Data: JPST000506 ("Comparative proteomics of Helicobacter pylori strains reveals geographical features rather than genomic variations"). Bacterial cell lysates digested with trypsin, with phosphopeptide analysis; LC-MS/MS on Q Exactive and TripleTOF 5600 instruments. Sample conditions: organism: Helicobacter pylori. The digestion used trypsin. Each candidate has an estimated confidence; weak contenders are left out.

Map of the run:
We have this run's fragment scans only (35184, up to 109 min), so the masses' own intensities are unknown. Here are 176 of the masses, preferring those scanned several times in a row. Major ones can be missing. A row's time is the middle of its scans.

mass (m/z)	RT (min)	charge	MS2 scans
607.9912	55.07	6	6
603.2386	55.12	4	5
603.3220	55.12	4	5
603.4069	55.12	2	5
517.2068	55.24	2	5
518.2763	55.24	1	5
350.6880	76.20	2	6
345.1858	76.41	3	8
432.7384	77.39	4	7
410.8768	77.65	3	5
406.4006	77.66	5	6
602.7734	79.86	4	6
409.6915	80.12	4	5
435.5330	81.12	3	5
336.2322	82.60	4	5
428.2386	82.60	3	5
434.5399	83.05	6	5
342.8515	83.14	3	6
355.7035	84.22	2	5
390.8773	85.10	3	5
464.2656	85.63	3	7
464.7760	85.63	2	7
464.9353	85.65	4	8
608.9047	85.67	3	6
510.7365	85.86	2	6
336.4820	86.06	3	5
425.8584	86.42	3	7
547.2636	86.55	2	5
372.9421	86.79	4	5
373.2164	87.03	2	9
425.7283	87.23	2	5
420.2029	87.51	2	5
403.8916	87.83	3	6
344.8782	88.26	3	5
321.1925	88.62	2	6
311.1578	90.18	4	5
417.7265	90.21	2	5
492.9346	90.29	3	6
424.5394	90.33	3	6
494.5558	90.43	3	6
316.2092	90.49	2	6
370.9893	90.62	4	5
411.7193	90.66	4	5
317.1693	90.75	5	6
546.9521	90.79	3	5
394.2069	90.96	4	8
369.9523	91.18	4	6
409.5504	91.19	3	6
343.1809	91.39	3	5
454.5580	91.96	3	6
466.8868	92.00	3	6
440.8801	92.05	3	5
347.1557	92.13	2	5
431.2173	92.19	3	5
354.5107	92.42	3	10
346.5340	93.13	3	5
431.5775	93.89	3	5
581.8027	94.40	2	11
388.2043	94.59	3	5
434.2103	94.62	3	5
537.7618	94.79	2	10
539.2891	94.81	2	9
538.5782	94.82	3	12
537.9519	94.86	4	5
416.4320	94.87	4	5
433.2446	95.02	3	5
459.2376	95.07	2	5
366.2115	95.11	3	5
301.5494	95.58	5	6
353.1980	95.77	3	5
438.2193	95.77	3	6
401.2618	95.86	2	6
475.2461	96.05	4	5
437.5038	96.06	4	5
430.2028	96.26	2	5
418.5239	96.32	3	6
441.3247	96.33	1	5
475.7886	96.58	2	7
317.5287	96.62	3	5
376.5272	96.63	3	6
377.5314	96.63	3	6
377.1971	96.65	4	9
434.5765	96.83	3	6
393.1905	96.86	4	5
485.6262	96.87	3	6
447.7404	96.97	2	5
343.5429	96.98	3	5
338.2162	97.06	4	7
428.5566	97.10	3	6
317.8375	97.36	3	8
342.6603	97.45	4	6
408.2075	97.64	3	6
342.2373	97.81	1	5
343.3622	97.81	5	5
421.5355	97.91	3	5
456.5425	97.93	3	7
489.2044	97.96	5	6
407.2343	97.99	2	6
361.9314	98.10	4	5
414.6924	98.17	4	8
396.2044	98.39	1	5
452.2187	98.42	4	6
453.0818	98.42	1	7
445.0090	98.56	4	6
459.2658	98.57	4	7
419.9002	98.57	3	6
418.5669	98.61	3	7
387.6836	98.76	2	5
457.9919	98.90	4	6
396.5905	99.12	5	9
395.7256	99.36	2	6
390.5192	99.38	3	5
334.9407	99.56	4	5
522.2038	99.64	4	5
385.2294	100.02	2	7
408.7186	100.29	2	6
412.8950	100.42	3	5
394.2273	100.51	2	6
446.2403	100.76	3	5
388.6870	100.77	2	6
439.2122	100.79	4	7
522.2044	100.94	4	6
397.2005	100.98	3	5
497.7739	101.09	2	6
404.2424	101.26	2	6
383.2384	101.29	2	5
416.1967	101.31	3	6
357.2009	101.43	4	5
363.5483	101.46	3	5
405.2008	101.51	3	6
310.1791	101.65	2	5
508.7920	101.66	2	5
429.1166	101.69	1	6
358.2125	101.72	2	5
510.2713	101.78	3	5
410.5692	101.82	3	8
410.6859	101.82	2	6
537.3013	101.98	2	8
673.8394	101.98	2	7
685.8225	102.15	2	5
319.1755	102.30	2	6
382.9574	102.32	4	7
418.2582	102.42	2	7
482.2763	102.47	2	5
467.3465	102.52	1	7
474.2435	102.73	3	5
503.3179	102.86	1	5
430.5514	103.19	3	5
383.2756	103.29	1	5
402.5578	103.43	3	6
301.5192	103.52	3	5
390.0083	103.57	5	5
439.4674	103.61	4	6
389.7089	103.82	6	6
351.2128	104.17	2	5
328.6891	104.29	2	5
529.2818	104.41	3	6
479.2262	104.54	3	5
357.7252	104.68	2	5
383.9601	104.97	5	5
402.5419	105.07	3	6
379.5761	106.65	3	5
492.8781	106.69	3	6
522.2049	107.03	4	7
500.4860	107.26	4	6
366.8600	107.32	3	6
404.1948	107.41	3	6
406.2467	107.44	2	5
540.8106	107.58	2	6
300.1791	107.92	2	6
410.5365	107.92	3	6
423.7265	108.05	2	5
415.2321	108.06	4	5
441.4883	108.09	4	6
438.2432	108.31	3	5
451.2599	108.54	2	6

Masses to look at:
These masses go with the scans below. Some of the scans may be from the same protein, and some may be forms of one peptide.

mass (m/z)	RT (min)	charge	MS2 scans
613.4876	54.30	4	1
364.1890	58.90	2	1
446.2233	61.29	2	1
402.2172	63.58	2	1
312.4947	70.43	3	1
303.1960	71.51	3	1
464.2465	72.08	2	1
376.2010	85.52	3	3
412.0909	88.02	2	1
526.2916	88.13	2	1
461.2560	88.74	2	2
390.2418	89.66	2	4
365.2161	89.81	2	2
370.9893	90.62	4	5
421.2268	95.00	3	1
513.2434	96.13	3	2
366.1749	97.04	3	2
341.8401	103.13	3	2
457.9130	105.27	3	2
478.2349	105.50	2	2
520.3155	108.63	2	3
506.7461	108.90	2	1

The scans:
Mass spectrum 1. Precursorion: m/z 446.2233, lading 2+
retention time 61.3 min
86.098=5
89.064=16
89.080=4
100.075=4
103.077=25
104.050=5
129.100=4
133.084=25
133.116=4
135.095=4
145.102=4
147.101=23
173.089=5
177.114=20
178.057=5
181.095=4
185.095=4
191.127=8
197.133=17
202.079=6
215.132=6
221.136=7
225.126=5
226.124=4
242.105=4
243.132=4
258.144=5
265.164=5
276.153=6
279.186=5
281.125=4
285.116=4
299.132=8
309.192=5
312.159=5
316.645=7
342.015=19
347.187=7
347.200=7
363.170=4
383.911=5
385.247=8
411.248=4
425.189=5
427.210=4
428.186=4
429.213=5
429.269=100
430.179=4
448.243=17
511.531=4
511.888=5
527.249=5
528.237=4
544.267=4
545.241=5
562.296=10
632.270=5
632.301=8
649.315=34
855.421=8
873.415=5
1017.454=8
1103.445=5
Best candidate: ELSNTAEK
Match probability: 99%
Protein: DNA protection during starvation protein (dps, Q9ZMJ1)
Annotated peaks: 276.153 is y2; 347.187 is y3; 448.243 is y4; 562.296 is y5; 649.315 is y6; 243.132 is b2; 545.241 is b5; 129.100 is y1-H2O; 258.144 is y2-H2O; 544.267 is y5-H2O; 632.301 is y6-NH3; 316.645 is y6-NH3²⁺; 225.126 is b2-H2O; 312.159 is b3-H2O; 527.249 is b5-H2O; 528.237 is b5-NH3; 215.132 is a2; 86.098 is L/I immonium

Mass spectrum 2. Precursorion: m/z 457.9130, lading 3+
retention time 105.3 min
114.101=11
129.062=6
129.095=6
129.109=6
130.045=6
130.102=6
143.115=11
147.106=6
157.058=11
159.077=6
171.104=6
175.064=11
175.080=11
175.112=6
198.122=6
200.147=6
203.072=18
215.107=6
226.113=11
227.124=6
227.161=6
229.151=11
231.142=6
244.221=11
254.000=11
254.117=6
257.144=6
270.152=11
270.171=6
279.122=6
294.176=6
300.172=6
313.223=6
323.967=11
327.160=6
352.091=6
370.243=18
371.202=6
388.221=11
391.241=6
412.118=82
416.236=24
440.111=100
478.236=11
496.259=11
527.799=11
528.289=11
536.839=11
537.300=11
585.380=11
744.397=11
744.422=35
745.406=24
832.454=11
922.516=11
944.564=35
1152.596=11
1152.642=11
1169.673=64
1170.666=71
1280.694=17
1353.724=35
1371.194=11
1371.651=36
Best candidate: N(+0.98)SPQLASRPTATK
Match probability: 60%
Competing matches: something else (40%)
Protein: a variant or close relative of Membrane protein (AA973_04150, A0A1A9H8U9), if the peptide is right
Annotated peaks: 416.236 is y8²⁺; 944.564 is y9; 1169.673 is y11; 203.072 is b2; 231.142 is y2-NH3; 527.799 is y10-H2O²⁺; 528.289 is y10-NH3²⁺; 1152.642 is y11-NH3; 1170.666 is y11 isotope

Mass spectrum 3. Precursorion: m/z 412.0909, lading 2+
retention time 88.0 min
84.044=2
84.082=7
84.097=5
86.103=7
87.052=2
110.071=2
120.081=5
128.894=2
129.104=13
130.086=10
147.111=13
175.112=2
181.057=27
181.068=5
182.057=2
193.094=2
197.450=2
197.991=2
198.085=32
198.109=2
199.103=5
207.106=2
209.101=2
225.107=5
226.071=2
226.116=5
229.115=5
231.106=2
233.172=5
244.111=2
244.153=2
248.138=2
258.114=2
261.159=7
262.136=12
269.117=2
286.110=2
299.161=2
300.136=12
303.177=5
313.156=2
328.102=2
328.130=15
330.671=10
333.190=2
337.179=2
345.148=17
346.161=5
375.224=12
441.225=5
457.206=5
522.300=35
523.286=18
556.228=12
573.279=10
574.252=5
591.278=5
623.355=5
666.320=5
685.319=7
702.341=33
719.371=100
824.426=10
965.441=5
Best candidate: none found

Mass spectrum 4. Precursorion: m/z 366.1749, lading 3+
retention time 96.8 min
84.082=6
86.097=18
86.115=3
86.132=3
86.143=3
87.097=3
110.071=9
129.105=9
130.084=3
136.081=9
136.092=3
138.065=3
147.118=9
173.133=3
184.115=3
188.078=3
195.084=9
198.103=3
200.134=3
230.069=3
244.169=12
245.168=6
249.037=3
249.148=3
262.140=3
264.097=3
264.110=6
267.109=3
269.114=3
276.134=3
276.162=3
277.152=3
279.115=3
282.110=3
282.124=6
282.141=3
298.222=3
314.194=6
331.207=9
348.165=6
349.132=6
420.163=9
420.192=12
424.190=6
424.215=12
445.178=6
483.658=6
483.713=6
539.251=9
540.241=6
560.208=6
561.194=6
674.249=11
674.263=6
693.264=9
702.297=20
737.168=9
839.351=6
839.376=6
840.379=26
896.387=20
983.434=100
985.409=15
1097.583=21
Best candidate: ISGHYDNYK
Match probability: 99%
Protein: Threonine--tRNA ligase (thrS, P56071)
Annotated peaks: 147.118 is y1; 424.215 is y3; 539.251 is y4; 702.297 is y5; 839.376 is y6; 420.192 is y6²⁺; 896.387 is y7; 983.434 is y8; 198.103 is b4²⁺; 129.105 is y1-H2O; 130.084 is y1-NH3; 483.713 is y8-NH3²⁺; 540.241 is b5-H2O; 173.133 is a2; 264.110 is int(SGH-H2O); 282.124 is int(SGH); 84.082 is K-NH3 immonium; 86.097 is L/I immonium; 110.071 is H immonium

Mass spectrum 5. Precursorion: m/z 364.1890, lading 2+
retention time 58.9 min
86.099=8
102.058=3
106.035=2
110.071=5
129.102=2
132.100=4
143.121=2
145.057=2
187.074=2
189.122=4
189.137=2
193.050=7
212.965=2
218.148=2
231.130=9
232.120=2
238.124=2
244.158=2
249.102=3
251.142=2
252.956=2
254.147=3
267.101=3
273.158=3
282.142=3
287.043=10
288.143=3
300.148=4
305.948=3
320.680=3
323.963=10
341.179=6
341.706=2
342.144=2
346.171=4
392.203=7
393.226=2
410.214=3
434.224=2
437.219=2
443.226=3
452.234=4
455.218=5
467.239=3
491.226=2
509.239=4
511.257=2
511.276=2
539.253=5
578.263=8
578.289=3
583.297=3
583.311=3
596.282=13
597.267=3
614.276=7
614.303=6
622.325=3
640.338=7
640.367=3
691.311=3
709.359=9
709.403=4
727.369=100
Best candidate: SGKHEGI
Match probability: 99%
Protein: a variant or close relative of Protein VdlD (vdlD, P0A0Q7)
Annotated peaks: 132.100 is y1; 189.122 is y2; 455.218 is y4; 583.311 is y5; 640.338 is y6; 320.680 is y6²⁺; 145.057 is b2; 273.158 is b3; 410.214 is b4; 539.253 is b5; 596.282 is b6; 300.148 is y3-H2O; 437.219 is y4-H2O; 622.325 is y6-H2O; 392.203 is b4-H2O; 578.263 is b6-H2O; 511.257 is a5; 727.369 is precursor; 86.099 is L/I immonium; 110.071 is H immonium

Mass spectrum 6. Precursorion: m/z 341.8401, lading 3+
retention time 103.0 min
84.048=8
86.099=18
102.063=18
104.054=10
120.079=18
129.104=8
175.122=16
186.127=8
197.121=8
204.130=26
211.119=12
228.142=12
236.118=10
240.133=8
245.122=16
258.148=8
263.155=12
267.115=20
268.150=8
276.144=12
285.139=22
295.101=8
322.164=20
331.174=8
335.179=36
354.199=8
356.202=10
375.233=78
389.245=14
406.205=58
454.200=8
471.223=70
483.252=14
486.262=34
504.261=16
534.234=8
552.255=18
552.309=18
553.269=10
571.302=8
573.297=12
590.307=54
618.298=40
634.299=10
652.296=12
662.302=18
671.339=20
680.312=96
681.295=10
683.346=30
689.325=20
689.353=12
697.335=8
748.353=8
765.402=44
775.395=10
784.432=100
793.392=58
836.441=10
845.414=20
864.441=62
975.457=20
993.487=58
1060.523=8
Best candidate: ARQDFAMGK
Match probability: 99%
Protein: Phosphogluconate dehydratase (edd, Q9ZKB3)
Annotated peaks: 204.130 is y2; 335.179 is y3; 406.205 is y4; 553.269 is y5; 228.142 is b2; 356.202 is b3; 471.223 is b4; 236.118 is b4²⁺; 618.298 is b5; 689.325 is b6; 211.119 is b2-NH3; 454.200 is b4-NH3; 671.339 is b6-H2O; 104.054 is M immonium; 120.079 is F immonium

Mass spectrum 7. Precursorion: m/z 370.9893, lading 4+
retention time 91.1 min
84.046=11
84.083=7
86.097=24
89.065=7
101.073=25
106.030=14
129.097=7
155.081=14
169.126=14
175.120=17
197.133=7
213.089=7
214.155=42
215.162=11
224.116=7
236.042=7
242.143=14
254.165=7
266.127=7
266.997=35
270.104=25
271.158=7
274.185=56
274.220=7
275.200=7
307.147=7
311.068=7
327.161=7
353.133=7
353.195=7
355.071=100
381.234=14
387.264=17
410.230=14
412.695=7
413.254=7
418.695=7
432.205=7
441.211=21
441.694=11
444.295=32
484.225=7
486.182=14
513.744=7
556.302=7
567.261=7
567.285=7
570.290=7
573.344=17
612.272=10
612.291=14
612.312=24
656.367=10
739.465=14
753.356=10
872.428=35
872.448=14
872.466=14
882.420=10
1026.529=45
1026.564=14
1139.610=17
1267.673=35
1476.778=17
Best candidate: no reliable match

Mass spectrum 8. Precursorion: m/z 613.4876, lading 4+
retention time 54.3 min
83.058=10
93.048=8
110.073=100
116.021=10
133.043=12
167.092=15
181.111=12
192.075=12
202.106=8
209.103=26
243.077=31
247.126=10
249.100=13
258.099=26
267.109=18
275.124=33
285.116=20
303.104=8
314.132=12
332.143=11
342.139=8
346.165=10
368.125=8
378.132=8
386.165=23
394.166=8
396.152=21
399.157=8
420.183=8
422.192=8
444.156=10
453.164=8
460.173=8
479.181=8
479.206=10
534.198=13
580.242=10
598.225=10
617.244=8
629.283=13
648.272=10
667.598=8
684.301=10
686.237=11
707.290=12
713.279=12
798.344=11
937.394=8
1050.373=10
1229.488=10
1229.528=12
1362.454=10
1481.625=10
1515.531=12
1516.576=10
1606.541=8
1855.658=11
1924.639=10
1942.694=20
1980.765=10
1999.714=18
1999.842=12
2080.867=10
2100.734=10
Best candidate: no reliable match

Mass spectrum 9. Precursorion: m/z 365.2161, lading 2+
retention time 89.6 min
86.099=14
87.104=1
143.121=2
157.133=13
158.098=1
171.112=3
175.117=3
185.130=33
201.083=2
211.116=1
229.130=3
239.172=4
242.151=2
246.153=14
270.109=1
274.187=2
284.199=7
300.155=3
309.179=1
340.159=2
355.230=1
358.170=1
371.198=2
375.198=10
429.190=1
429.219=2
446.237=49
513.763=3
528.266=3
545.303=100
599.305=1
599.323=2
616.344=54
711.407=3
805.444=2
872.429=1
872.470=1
Best candidate: IAVAEAR
Match probability: 99%
Protein: Small ribosomal subunit protein uS2 (rpsB, P56009)
Annotated peaks: 175.117 is y1; 246.153 is y2; 375.198 is y3; 446.237 is y4; 545.303 is y5; 616.344 is y6; 185.130 is b2; 284.199 is b3; 355.230 is b4; 158.098 is y1-NH3; 229.130 is y2-NH3; 358.170 is y3-NH3; 429.219 is y4-NH3; 528.266 is y5-NH3; 599.323 is y6-NH3; 300.155 is y6-NH3²⁺; 86.099 is a1; 157.133 is a2; 143.121 is int(AV-CO); 171.112 is int(AV); 201.083 is int(AE); 242.151 is int(AVA); 371.198 is int(AVAE); 87.104 is a1 isotope

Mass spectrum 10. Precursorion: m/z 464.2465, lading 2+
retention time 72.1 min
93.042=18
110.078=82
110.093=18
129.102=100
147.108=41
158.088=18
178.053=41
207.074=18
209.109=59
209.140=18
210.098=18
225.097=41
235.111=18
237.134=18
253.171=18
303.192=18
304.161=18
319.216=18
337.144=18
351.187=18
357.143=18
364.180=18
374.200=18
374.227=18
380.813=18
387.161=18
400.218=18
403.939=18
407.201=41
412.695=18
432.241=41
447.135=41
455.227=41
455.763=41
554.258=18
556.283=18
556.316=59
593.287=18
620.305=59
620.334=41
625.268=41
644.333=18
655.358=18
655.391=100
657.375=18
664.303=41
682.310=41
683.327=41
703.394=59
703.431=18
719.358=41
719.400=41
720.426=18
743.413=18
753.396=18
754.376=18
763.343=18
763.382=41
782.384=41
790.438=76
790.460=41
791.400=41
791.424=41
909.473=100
Best candidate: HSSIEAGVK
Match probability: 99%
Protein: Outer membrane protein (EGM89_02955, A0AB74KRL0)
Annotated peaks: 147.108 is y1; 303.192 is y3; 374.227 is y4; 703.394 is y7; 790.438 is y8; 225.097 is b2; 554.258 is b5; 625.268 is b6; 682.310 is b7; 129.102 is y1-H2O; 407.201 is b4-H2O; 664.303 is b7-H2O; 763.382 is b8-H2O; 455.227 is precursor-H2O²⁺

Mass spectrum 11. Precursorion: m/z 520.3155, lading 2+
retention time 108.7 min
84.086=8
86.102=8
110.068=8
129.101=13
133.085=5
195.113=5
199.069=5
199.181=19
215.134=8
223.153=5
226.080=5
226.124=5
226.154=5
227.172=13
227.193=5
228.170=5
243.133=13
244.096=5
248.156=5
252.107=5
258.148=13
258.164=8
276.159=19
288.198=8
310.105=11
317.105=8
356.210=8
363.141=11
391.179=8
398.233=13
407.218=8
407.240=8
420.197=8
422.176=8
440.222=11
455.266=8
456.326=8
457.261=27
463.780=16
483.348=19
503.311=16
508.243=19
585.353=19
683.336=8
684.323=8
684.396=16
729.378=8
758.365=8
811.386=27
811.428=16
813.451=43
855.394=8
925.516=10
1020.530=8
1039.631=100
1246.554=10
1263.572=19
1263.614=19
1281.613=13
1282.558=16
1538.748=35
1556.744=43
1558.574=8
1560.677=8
Best candidate: ILEVKPNAR
Match probability: 99%
Protein: mannose-1-phosphate guanylyltransferase (DD751_00605, A0A496H9X4)
Annotated peaks: 457.261 is y4; 585.353 is y5; 684.396 is y6; 813.451 is y7; 407.240 is y7²⁺; 463.780 is y8²⁺; 227.172 is b2; 356.210 is b3; 440.222 is y4-NH3; 398.233 is y7-H2O²⁺; 455.266 is y8-NH3²⁺; 199.181 is a2; 1039.631 is precursor

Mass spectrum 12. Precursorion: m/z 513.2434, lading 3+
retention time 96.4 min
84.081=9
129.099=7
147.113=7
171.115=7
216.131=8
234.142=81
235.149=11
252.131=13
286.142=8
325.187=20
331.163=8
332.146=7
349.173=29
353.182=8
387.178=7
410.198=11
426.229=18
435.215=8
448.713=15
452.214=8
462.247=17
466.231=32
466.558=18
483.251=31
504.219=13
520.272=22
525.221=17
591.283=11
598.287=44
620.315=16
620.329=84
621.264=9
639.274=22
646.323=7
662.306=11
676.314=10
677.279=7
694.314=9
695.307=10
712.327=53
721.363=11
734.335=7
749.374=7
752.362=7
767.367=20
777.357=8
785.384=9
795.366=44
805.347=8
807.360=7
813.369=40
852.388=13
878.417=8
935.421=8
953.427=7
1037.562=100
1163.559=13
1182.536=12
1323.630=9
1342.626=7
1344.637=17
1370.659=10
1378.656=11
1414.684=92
Best candidate: (+57.02)-MLQTGDNTTGLDSK
Match probability: 55%
Competing matches: MLQTGD(+57.02)NTTGLDSK (10%); M(+57.02)LQTGDNTTGLDSK (5%); something else (30%)
The doubt is over which residue is modified.
Protein: Uncharacterized protein (BB451_03695, A0A0B2EXK0), if the peptide is right
Annotated peaks (first sequence): 147.113 is y1; 234.142 is y2; 349.173 is y3; 462.247 is y4; 620.329 is y6; 721.363 is y7; 504.219 is y10²⁺; 129.099 is y1-H2O; 216.131 is y2-H2O; 331.163 is y3-H2O; 332.146 is y3-NH3; 387.178 is int(TGLD); 84.081 is K-NH3 immonium; 235.149 is y2 isotope

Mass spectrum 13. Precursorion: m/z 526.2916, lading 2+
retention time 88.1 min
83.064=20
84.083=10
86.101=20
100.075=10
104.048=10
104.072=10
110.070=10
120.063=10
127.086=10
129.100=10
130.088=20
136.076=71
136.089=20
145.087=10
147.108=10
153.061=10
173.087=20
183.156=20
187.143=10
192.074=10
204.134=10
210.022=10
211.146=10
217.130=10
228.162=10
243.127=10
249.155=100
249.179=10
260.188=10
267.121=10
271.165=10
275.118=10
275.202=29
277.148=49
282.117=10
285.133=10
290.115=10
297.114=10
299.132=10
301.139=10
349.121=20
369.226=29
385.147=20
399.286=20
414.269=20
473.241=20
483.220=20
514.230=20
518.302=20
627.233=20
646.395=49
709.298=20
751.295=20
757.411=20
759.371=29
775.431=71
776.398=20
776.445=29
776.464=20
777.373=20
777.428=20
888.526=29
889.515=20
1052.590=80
Best candidate: YLENASVKK
Match probability: 99%
Protein: Leucine--tRNA ligase (leuS, Q9ZJ63)
Annotated peaks: 147.108 is y1; 275.202 is y2; 646.395 is y6; 775.431 is y7; 888.526 is y8; 277.148 is b2; 777.373 is b7; 129.100 is y1-H2O; 130.088 is y1-NH3; 757.411 is y7-H2O; 759.371 is b7-H2O; 249.155 is a2; 136.076 is Y immonium; 776.445 is y7 isotope; 889.515 is y8 isotope

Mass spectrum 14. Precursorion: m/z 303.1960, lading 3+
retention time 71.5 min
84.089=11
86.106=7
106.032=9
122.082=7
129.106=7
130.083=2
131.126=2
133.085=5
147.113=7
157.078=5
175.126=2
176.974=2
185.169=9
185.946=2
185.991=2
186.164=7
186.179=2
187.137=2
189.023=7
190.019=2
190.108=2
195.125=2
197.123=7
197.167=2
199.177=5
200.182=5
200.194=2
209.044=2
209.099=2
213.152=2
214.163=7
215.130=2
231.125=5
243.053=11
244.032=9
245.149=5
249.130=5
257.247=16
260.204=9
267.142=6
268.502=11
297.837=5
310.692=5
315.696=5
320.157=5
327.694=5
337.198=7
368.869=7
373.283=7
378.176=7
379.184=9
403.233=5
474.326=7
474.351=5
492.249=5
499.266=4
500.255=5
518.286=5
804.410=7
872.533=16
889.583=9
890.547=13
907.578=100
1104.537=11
Best candidate: KHAPTILK
Match probability: 90%
Protein: mannose-1-phosphate guanylyltransferase (DD751_00605, A0A496H9X4)
Annotated peaks: 147.113 is y1; 260.204 is y2; 373.283 is y3; 187.137 is y3²⁺; 474.326 is y4; 337.198 is b3; 130.083 is y1-NH3; 249.130 is b2-NH3; 518.286 is b5-NH3; 315.696 is b6-H2O²⁺; 907.578 is precursor

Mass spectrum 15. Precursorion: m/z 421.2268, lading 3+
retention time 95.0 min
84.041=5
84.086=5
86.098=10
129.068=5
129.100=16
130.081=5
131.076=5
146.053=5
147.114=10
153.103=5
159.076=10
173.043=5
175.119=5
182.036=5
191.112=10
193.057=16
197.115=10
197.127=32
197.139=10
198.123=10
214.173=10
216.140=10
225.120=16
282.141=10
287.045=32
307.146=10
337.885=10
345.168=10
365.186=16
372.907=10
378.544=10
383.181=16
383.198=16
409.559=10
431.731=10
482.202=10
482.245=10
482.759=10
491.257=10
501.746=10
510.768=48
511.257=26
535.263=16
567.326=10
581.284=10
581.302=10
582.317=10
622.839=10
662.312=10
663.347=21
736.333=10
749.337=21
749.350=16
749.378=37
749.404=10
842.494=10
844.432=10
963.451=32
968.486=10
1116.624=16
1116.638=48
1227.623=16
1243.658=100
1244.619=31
Best candidate: QLGTISKEEEK
Match probability: 99%
Protein: a variant or close relative of Glutamine--fructose-6-phosphate aminotransferase [isomerizing] (glmS, A0AAE7PKJ3)
Annotated peaks: 147.114 is y1; 662.312 is y5; 749.378 is y6; 431.731 is y7²⁺; 482.245 is y8²⁺; 510.768 is y9²⁺; 567.326 is y10²⁺; 378.544 is y10³⁺; 129.100 is y1-H2O; 130.081 is y1-NH3; 844.432 is y7-H2O; 501.746 is y9-H2O²⁺; 1116.624 is y10-NH3; 225.120 is b2-NH3; 282.141 is b3-NH3; 383.198 is b4-NH3; 582.317 is b6-H2O; 968.486 is b9-H2O; 86.098 is L/I immonium

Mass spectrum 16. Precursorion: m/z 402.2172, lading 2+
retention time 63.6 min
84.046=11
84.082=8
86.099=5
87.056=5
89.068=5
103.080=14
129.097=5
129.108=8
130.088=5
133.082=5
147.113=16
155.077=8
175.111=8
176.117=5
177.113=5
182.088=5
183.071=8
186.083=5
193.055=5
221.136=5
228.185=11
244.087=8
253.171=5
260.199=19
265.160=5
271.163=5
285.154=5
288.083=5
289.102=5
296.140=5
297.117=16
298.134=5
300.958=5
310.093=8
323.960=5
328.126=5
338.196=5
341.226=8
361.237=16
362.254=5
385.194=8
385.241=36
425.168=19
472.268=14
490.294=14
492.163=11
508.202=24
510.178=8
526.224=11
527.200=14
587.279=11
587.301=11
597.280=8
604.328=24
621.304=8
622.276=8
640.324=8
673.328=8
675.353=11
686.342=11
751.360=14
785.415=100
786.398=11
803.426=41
Best candidate: QANETLK
Match probability: 99%
Protein: Small ribosomal subunit protein uS2 (rpsB, P56009)
Annotated peaks: 147.113 is y1; 260.199 is y2; 361.237 is y3; 490.294 is y4; 604.328 is y5; 675.353 is y6; 338.196 is y6²⁺; 130.088 is y1-NH3; 472.268 is y4-H2O; 587.301 is y5-NH3; 182.088 is b2-H2O; 183.071 is b2-NH3; 296.140 is b3-H2O; 297.117 is b3-NH3; 425.168 is b4-H2O; 526.224 is b5-H2O; 527.200 is b5-NH3; 803.426 is precursor; 84.046 is E-H2O immonium; 84.082 is K-NH3 immonium; 86.099 is L/I immonium; 87.056 is N immonium

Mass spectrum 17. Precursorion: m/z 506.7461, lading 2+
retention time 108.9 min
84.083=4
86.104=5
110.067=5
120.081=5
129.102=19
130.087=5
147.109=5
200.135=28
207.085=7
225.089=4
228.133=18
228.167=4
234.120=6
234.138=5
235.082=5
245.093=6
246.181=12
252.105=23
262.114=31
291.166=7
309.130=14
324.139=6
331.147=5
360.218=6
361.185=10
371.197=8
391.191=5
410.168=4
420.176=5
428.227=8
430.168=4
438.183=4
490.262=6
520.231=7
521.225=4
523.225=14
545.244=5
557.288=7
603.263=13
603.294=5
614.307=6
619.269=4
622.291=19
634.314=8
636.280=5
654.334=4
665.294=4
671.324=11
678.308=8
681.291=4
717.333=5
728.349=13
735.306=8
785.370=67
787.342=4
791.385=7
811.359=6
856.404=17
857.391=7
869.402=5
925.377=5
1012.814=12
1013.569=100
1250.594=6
Best candidate: (+57.02)-VAYVC(+57.02)STR
Match probability: 85%
Competing matches: something else (15%)
Protein: Protein VdlD (vdlD, P0A0Q7)
Annotated peaks: 523.225 is y4; 262.114 is y4²⁺; 622.291 is y5; 785.370 is y6; 856.404 is y7; 228.133 is b2; 391.191 is b3; 490.262 is b4; 420.176 is y7-NH3²⁺; 129.102 is a1; 200.135 is a2

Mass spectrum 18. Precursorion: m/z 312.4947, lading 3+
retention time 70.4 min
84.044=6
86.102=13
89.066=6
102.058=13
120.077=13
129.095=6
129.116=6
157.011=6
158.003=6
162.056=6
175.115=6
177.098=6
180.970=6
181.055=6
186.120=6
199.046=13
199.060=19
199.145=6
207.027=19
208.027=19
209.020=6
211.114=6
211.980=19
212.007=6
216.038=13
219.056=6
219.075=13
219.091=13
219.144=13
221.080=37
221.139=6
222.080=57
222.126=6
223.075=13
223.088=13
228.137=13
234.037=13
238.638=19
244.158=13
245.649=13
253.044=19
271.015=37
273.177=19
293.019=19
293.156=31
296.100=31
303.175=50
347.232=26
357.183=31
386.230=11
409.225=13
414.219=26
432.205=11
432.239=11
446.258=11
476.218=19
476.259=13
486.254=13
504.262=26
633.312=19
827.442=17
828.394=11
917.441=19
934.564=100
Best candidate: AREFEQR
Match probability: 99%
Protein: Plasmid stabilization protein (HGK51_04210, A0ABD7CD56) (or a close relative)
Annotated peaks: 175.115 is y1; 303.175 is y2; 432.205 is y3; 228.137 is b2; 357.183 is b3; 504.262 is b4; 633.312 is b5; 414.219 is y3-H2O; 211.114 is b2-NH3; 486.254 is b4-H2O; 476.259 is a4; 84.044 is E-H2O immonium; 120.077 is F immonium

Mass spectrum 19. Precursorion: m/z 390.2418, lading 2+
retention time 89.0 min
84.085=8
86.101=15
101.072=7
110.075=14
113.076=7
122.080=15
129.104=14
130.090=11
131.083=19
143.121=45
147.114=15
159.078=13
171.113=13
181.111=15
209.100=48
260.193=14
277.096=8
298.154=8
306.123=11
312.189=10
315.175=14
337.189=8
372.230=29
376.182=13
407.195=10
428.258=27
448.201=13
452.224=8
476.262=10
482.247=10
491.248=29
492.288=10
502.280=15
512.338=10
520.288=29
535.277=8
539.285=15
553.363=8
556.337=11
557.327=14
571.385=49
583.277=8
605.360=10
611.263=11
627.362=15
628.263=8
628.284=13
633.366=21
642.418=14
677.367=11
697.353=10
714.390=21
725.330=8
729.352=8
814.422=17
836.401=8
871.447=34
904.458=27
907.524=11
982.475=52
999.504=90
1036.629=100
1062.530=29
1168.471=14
Best candidate: HAPTILK
Match probability: 99%
Protein: mannose-1-phosphate guanylyltransferase (DD751_00605, A0A496H9X4)
Annotated peaks: 147.114 is y1; 260.193 is y2; 571.385 is y5; 642.418 is y6; 209.100 is b2; 407.195 is b4; 520.288 is b5; 633.366 is b6; 129.104 is y1-H2O; 130.090 is y1-NH3; 553.363 is y5-H2O; 502.280 is b5-H2O; 110.075 is a1; 181.111 is a2; 492.288 is a5; 312.189 is int(PTI)

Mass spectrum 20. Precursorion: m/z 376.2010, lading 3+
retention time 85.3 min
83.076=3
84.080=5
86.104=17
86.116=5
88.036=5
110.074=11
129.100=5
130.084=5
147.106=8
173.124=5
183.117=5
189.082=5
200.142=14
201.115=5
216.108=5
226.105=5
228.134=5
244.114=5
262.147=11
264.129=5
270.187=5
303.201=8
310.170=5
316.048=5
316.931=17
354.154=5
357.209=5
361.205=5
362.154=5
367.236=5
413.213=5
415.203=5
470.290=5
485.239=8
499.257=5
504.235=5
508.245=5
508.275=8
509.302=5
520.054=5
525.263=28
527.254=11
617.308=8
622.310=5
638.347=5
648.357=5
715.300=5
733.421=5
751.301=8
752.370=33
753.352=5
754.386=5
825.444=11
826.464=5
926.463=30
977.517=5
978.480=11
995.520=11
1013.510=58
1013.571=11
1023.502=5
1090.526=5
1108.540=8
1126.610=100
Best candidate: LSTAHLENNK
Match probability: 99%
Protein: a variant or close relative of Valine--tRNA ligase (valS, P56000)
Annotated peaks: 504.235 is y4; 617.308 is y5; 754.386 is y6; 825.444 is y7; 413.213 is y7²⁺; 926.463 is y8; 1013.510 is y9; 752.370 is b7; 129.100 is y1-H2O; 130.084 is y1-NH3; 244.114 is y4-NH3²⁺; 995.520 is y9-H2O; 183.117 is b2-H2O; 173.124 is a2; 84.080 is K-NH3 immonium; 110.074 is H immonium

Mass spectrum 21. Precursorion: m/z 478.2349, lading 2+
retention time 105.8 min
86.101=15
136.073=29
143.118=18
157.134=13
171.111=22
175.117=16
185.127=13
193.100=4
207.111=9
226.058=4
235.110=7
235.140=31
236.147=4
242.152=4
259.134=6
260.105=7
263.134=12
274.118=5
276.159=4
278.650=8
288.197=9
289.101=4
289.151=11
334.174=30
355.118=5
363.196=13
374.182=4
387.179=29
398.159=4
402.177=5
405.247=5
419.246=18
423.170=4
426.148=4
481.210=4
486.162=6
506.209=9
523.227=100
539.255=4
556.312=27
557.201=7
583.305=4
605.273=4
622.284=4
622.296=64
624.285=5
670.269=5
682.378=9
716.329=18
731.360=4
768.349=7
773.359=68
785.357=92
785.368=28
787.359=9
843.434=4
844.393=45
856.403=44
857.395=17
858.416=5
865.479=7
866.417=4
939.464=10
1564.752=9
Against scan 17, the neutral mass is about 57.02 Da lighter. Shared peaks include scan 17's y4, y5, y6 and y7. Shifted by that mass: that scan's b2 to 171.111, b3 to 334.174.
Best candidate: VAYVC(+57.02)STR
Match probability: 99%
Protein: Protein VdlD (vdlD, P0A0Q7)
Annotated peaks: 175.117 is y1; 363.196 is y3; 523.227 is y4; 622.296 is y5; 785.357 is y6; 856.403 is y7; 171.111 is b2; 334.174 is b3; 259.134 is y2-NH3; 605.273 is y5-NH3; 143.118 is a2; 207.111 is int(AY-CO); 235.110 is int(AY); 235.140 is int(YV-CO); 260.105 is int(VC(+57.02)); 263.134 is int(YV); 423.170 is int(YVC(+57.02)); 136.073 is Y immonium; 236.147 is int(YV-CO) isotope; 857.395 is y7 isotope

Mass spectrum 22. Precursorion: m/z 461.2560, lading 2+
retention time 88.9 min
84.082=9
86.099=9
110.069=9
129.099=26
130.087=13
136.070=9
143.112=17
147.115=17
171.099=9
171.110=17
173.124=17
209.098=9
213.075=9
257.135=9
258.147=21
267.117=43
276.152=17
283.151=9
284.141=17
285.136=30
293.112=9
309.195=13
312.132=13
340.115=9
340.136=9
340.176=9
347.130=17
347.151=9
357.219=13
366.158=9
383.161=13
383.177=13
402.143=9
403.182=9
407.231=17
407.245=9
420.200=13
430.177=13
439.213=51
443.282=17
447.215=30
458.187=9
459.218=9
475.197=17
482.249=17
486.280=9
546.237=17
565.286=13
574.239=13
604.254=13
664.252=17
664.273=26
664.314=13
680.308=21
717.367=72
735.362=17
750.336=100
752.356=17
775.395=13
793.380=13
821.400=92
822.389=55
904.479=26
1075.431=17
Best candidate: KLDGTPYK
Match probability: 90%
Protein: Agmatine deiminase (F7218_03445, A0A7K1NZR9)
Annotated peaks: 147.115 is y1; 407.231 is y3; 565.286 is y5; 283.151 is y5²⁺; 680.308 is y6; 793.380 is y7; 357.219 is b3; 258.147 is b5²⁺; 775.395 is b7; 129.099 is y1-H2O; 130.087 is y1-NH3; 340.176 is b3-NH3; 84.082 is K-NH3 immonium; 86.099 is L/I immonium

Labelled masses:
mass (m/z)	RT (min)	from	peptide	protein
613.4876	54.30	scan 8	unknown	-
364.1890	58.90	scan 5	SGKHEGI	a variant or close relative of vdlD
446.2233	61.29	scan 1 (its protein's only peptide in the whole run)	ELSNTAEK	dps (rests on one peptide)
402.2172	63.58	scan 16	QANETLK	rpsB
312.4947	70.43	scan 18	AREFEQR	Plasmid stabilization protein (A0ABD7CD56) (or a close relative)
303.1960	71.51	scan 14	KHAPTILK	mannose-1-phosphate guanylyltransferase (A0A496H9X4)
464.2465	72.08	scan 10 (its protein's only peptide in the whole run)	HSSIEAGVK	Outer membrane protein (A0AB74KRL0) (rests on one peptide)
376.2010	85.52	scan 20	LSTAHLENNK	a variant or close relative of valS
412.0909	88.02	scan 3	unknown	-
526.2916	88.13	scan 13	YLENASVKK	leuS
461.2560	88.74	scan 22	KLDGTPYK	Agmatine deiminase (A0A7K1NZR9)
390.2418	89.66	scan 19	HAPTILK	mannose-1-phosphate guanylyltransferase (A0A496H9X4)
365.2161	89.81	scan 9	IAVAEAR	rpsB
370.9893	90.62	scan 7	unknown	-
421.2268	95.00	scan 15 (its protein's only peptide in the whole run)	QLGTISKEEEK	a variant or close relative of glmS (rests on one peptide)
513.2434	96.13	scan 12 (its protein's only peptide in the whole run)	(+57.02)-MLQTGDNTTGLDSK (uncertain)	Uncharacterized protein (A0A0B2EXK0), if the peptide is right (rests on one peptide)
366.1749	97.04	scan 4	ISGHYDNYK	thrS
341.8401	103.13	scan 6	ARQDFAMGK	edd
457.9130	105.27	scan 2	N(+0.98)SPQLASRPTATK (uncertain)	a variant or close relative of Membrane protein (A0A1A9H8U9), if the peptide is right
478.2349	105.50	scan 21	VAYVC(+57.02)STR	vdlD
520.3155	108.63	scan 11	ILEVKPNAR	mannose-1-phosphate guanylyltransferase (A0A496H9X4)
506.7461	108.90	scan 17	(+57.02)-VAYVC(+57.02)STR	vdlD

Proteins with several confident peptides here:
- Scans 5, 17 and 21: 2 peptides of Protein VdlD (vdlD, P0A0Q7) or of its close relatives.
- Scans 9 and 16: 2 peptides of Small ribosomal subunit protein uS2 (rpsB, P56009). These scans cover residues 73-79 and 169-175 of its 264 residues.
- Scans 11, 14 and 19: 3 peptides of mannose-1-phosphate guanylyltransferase (DD751_00605, A0A496H9X4). These scans cover residues 202-209 and 377-385 of its 472 residues.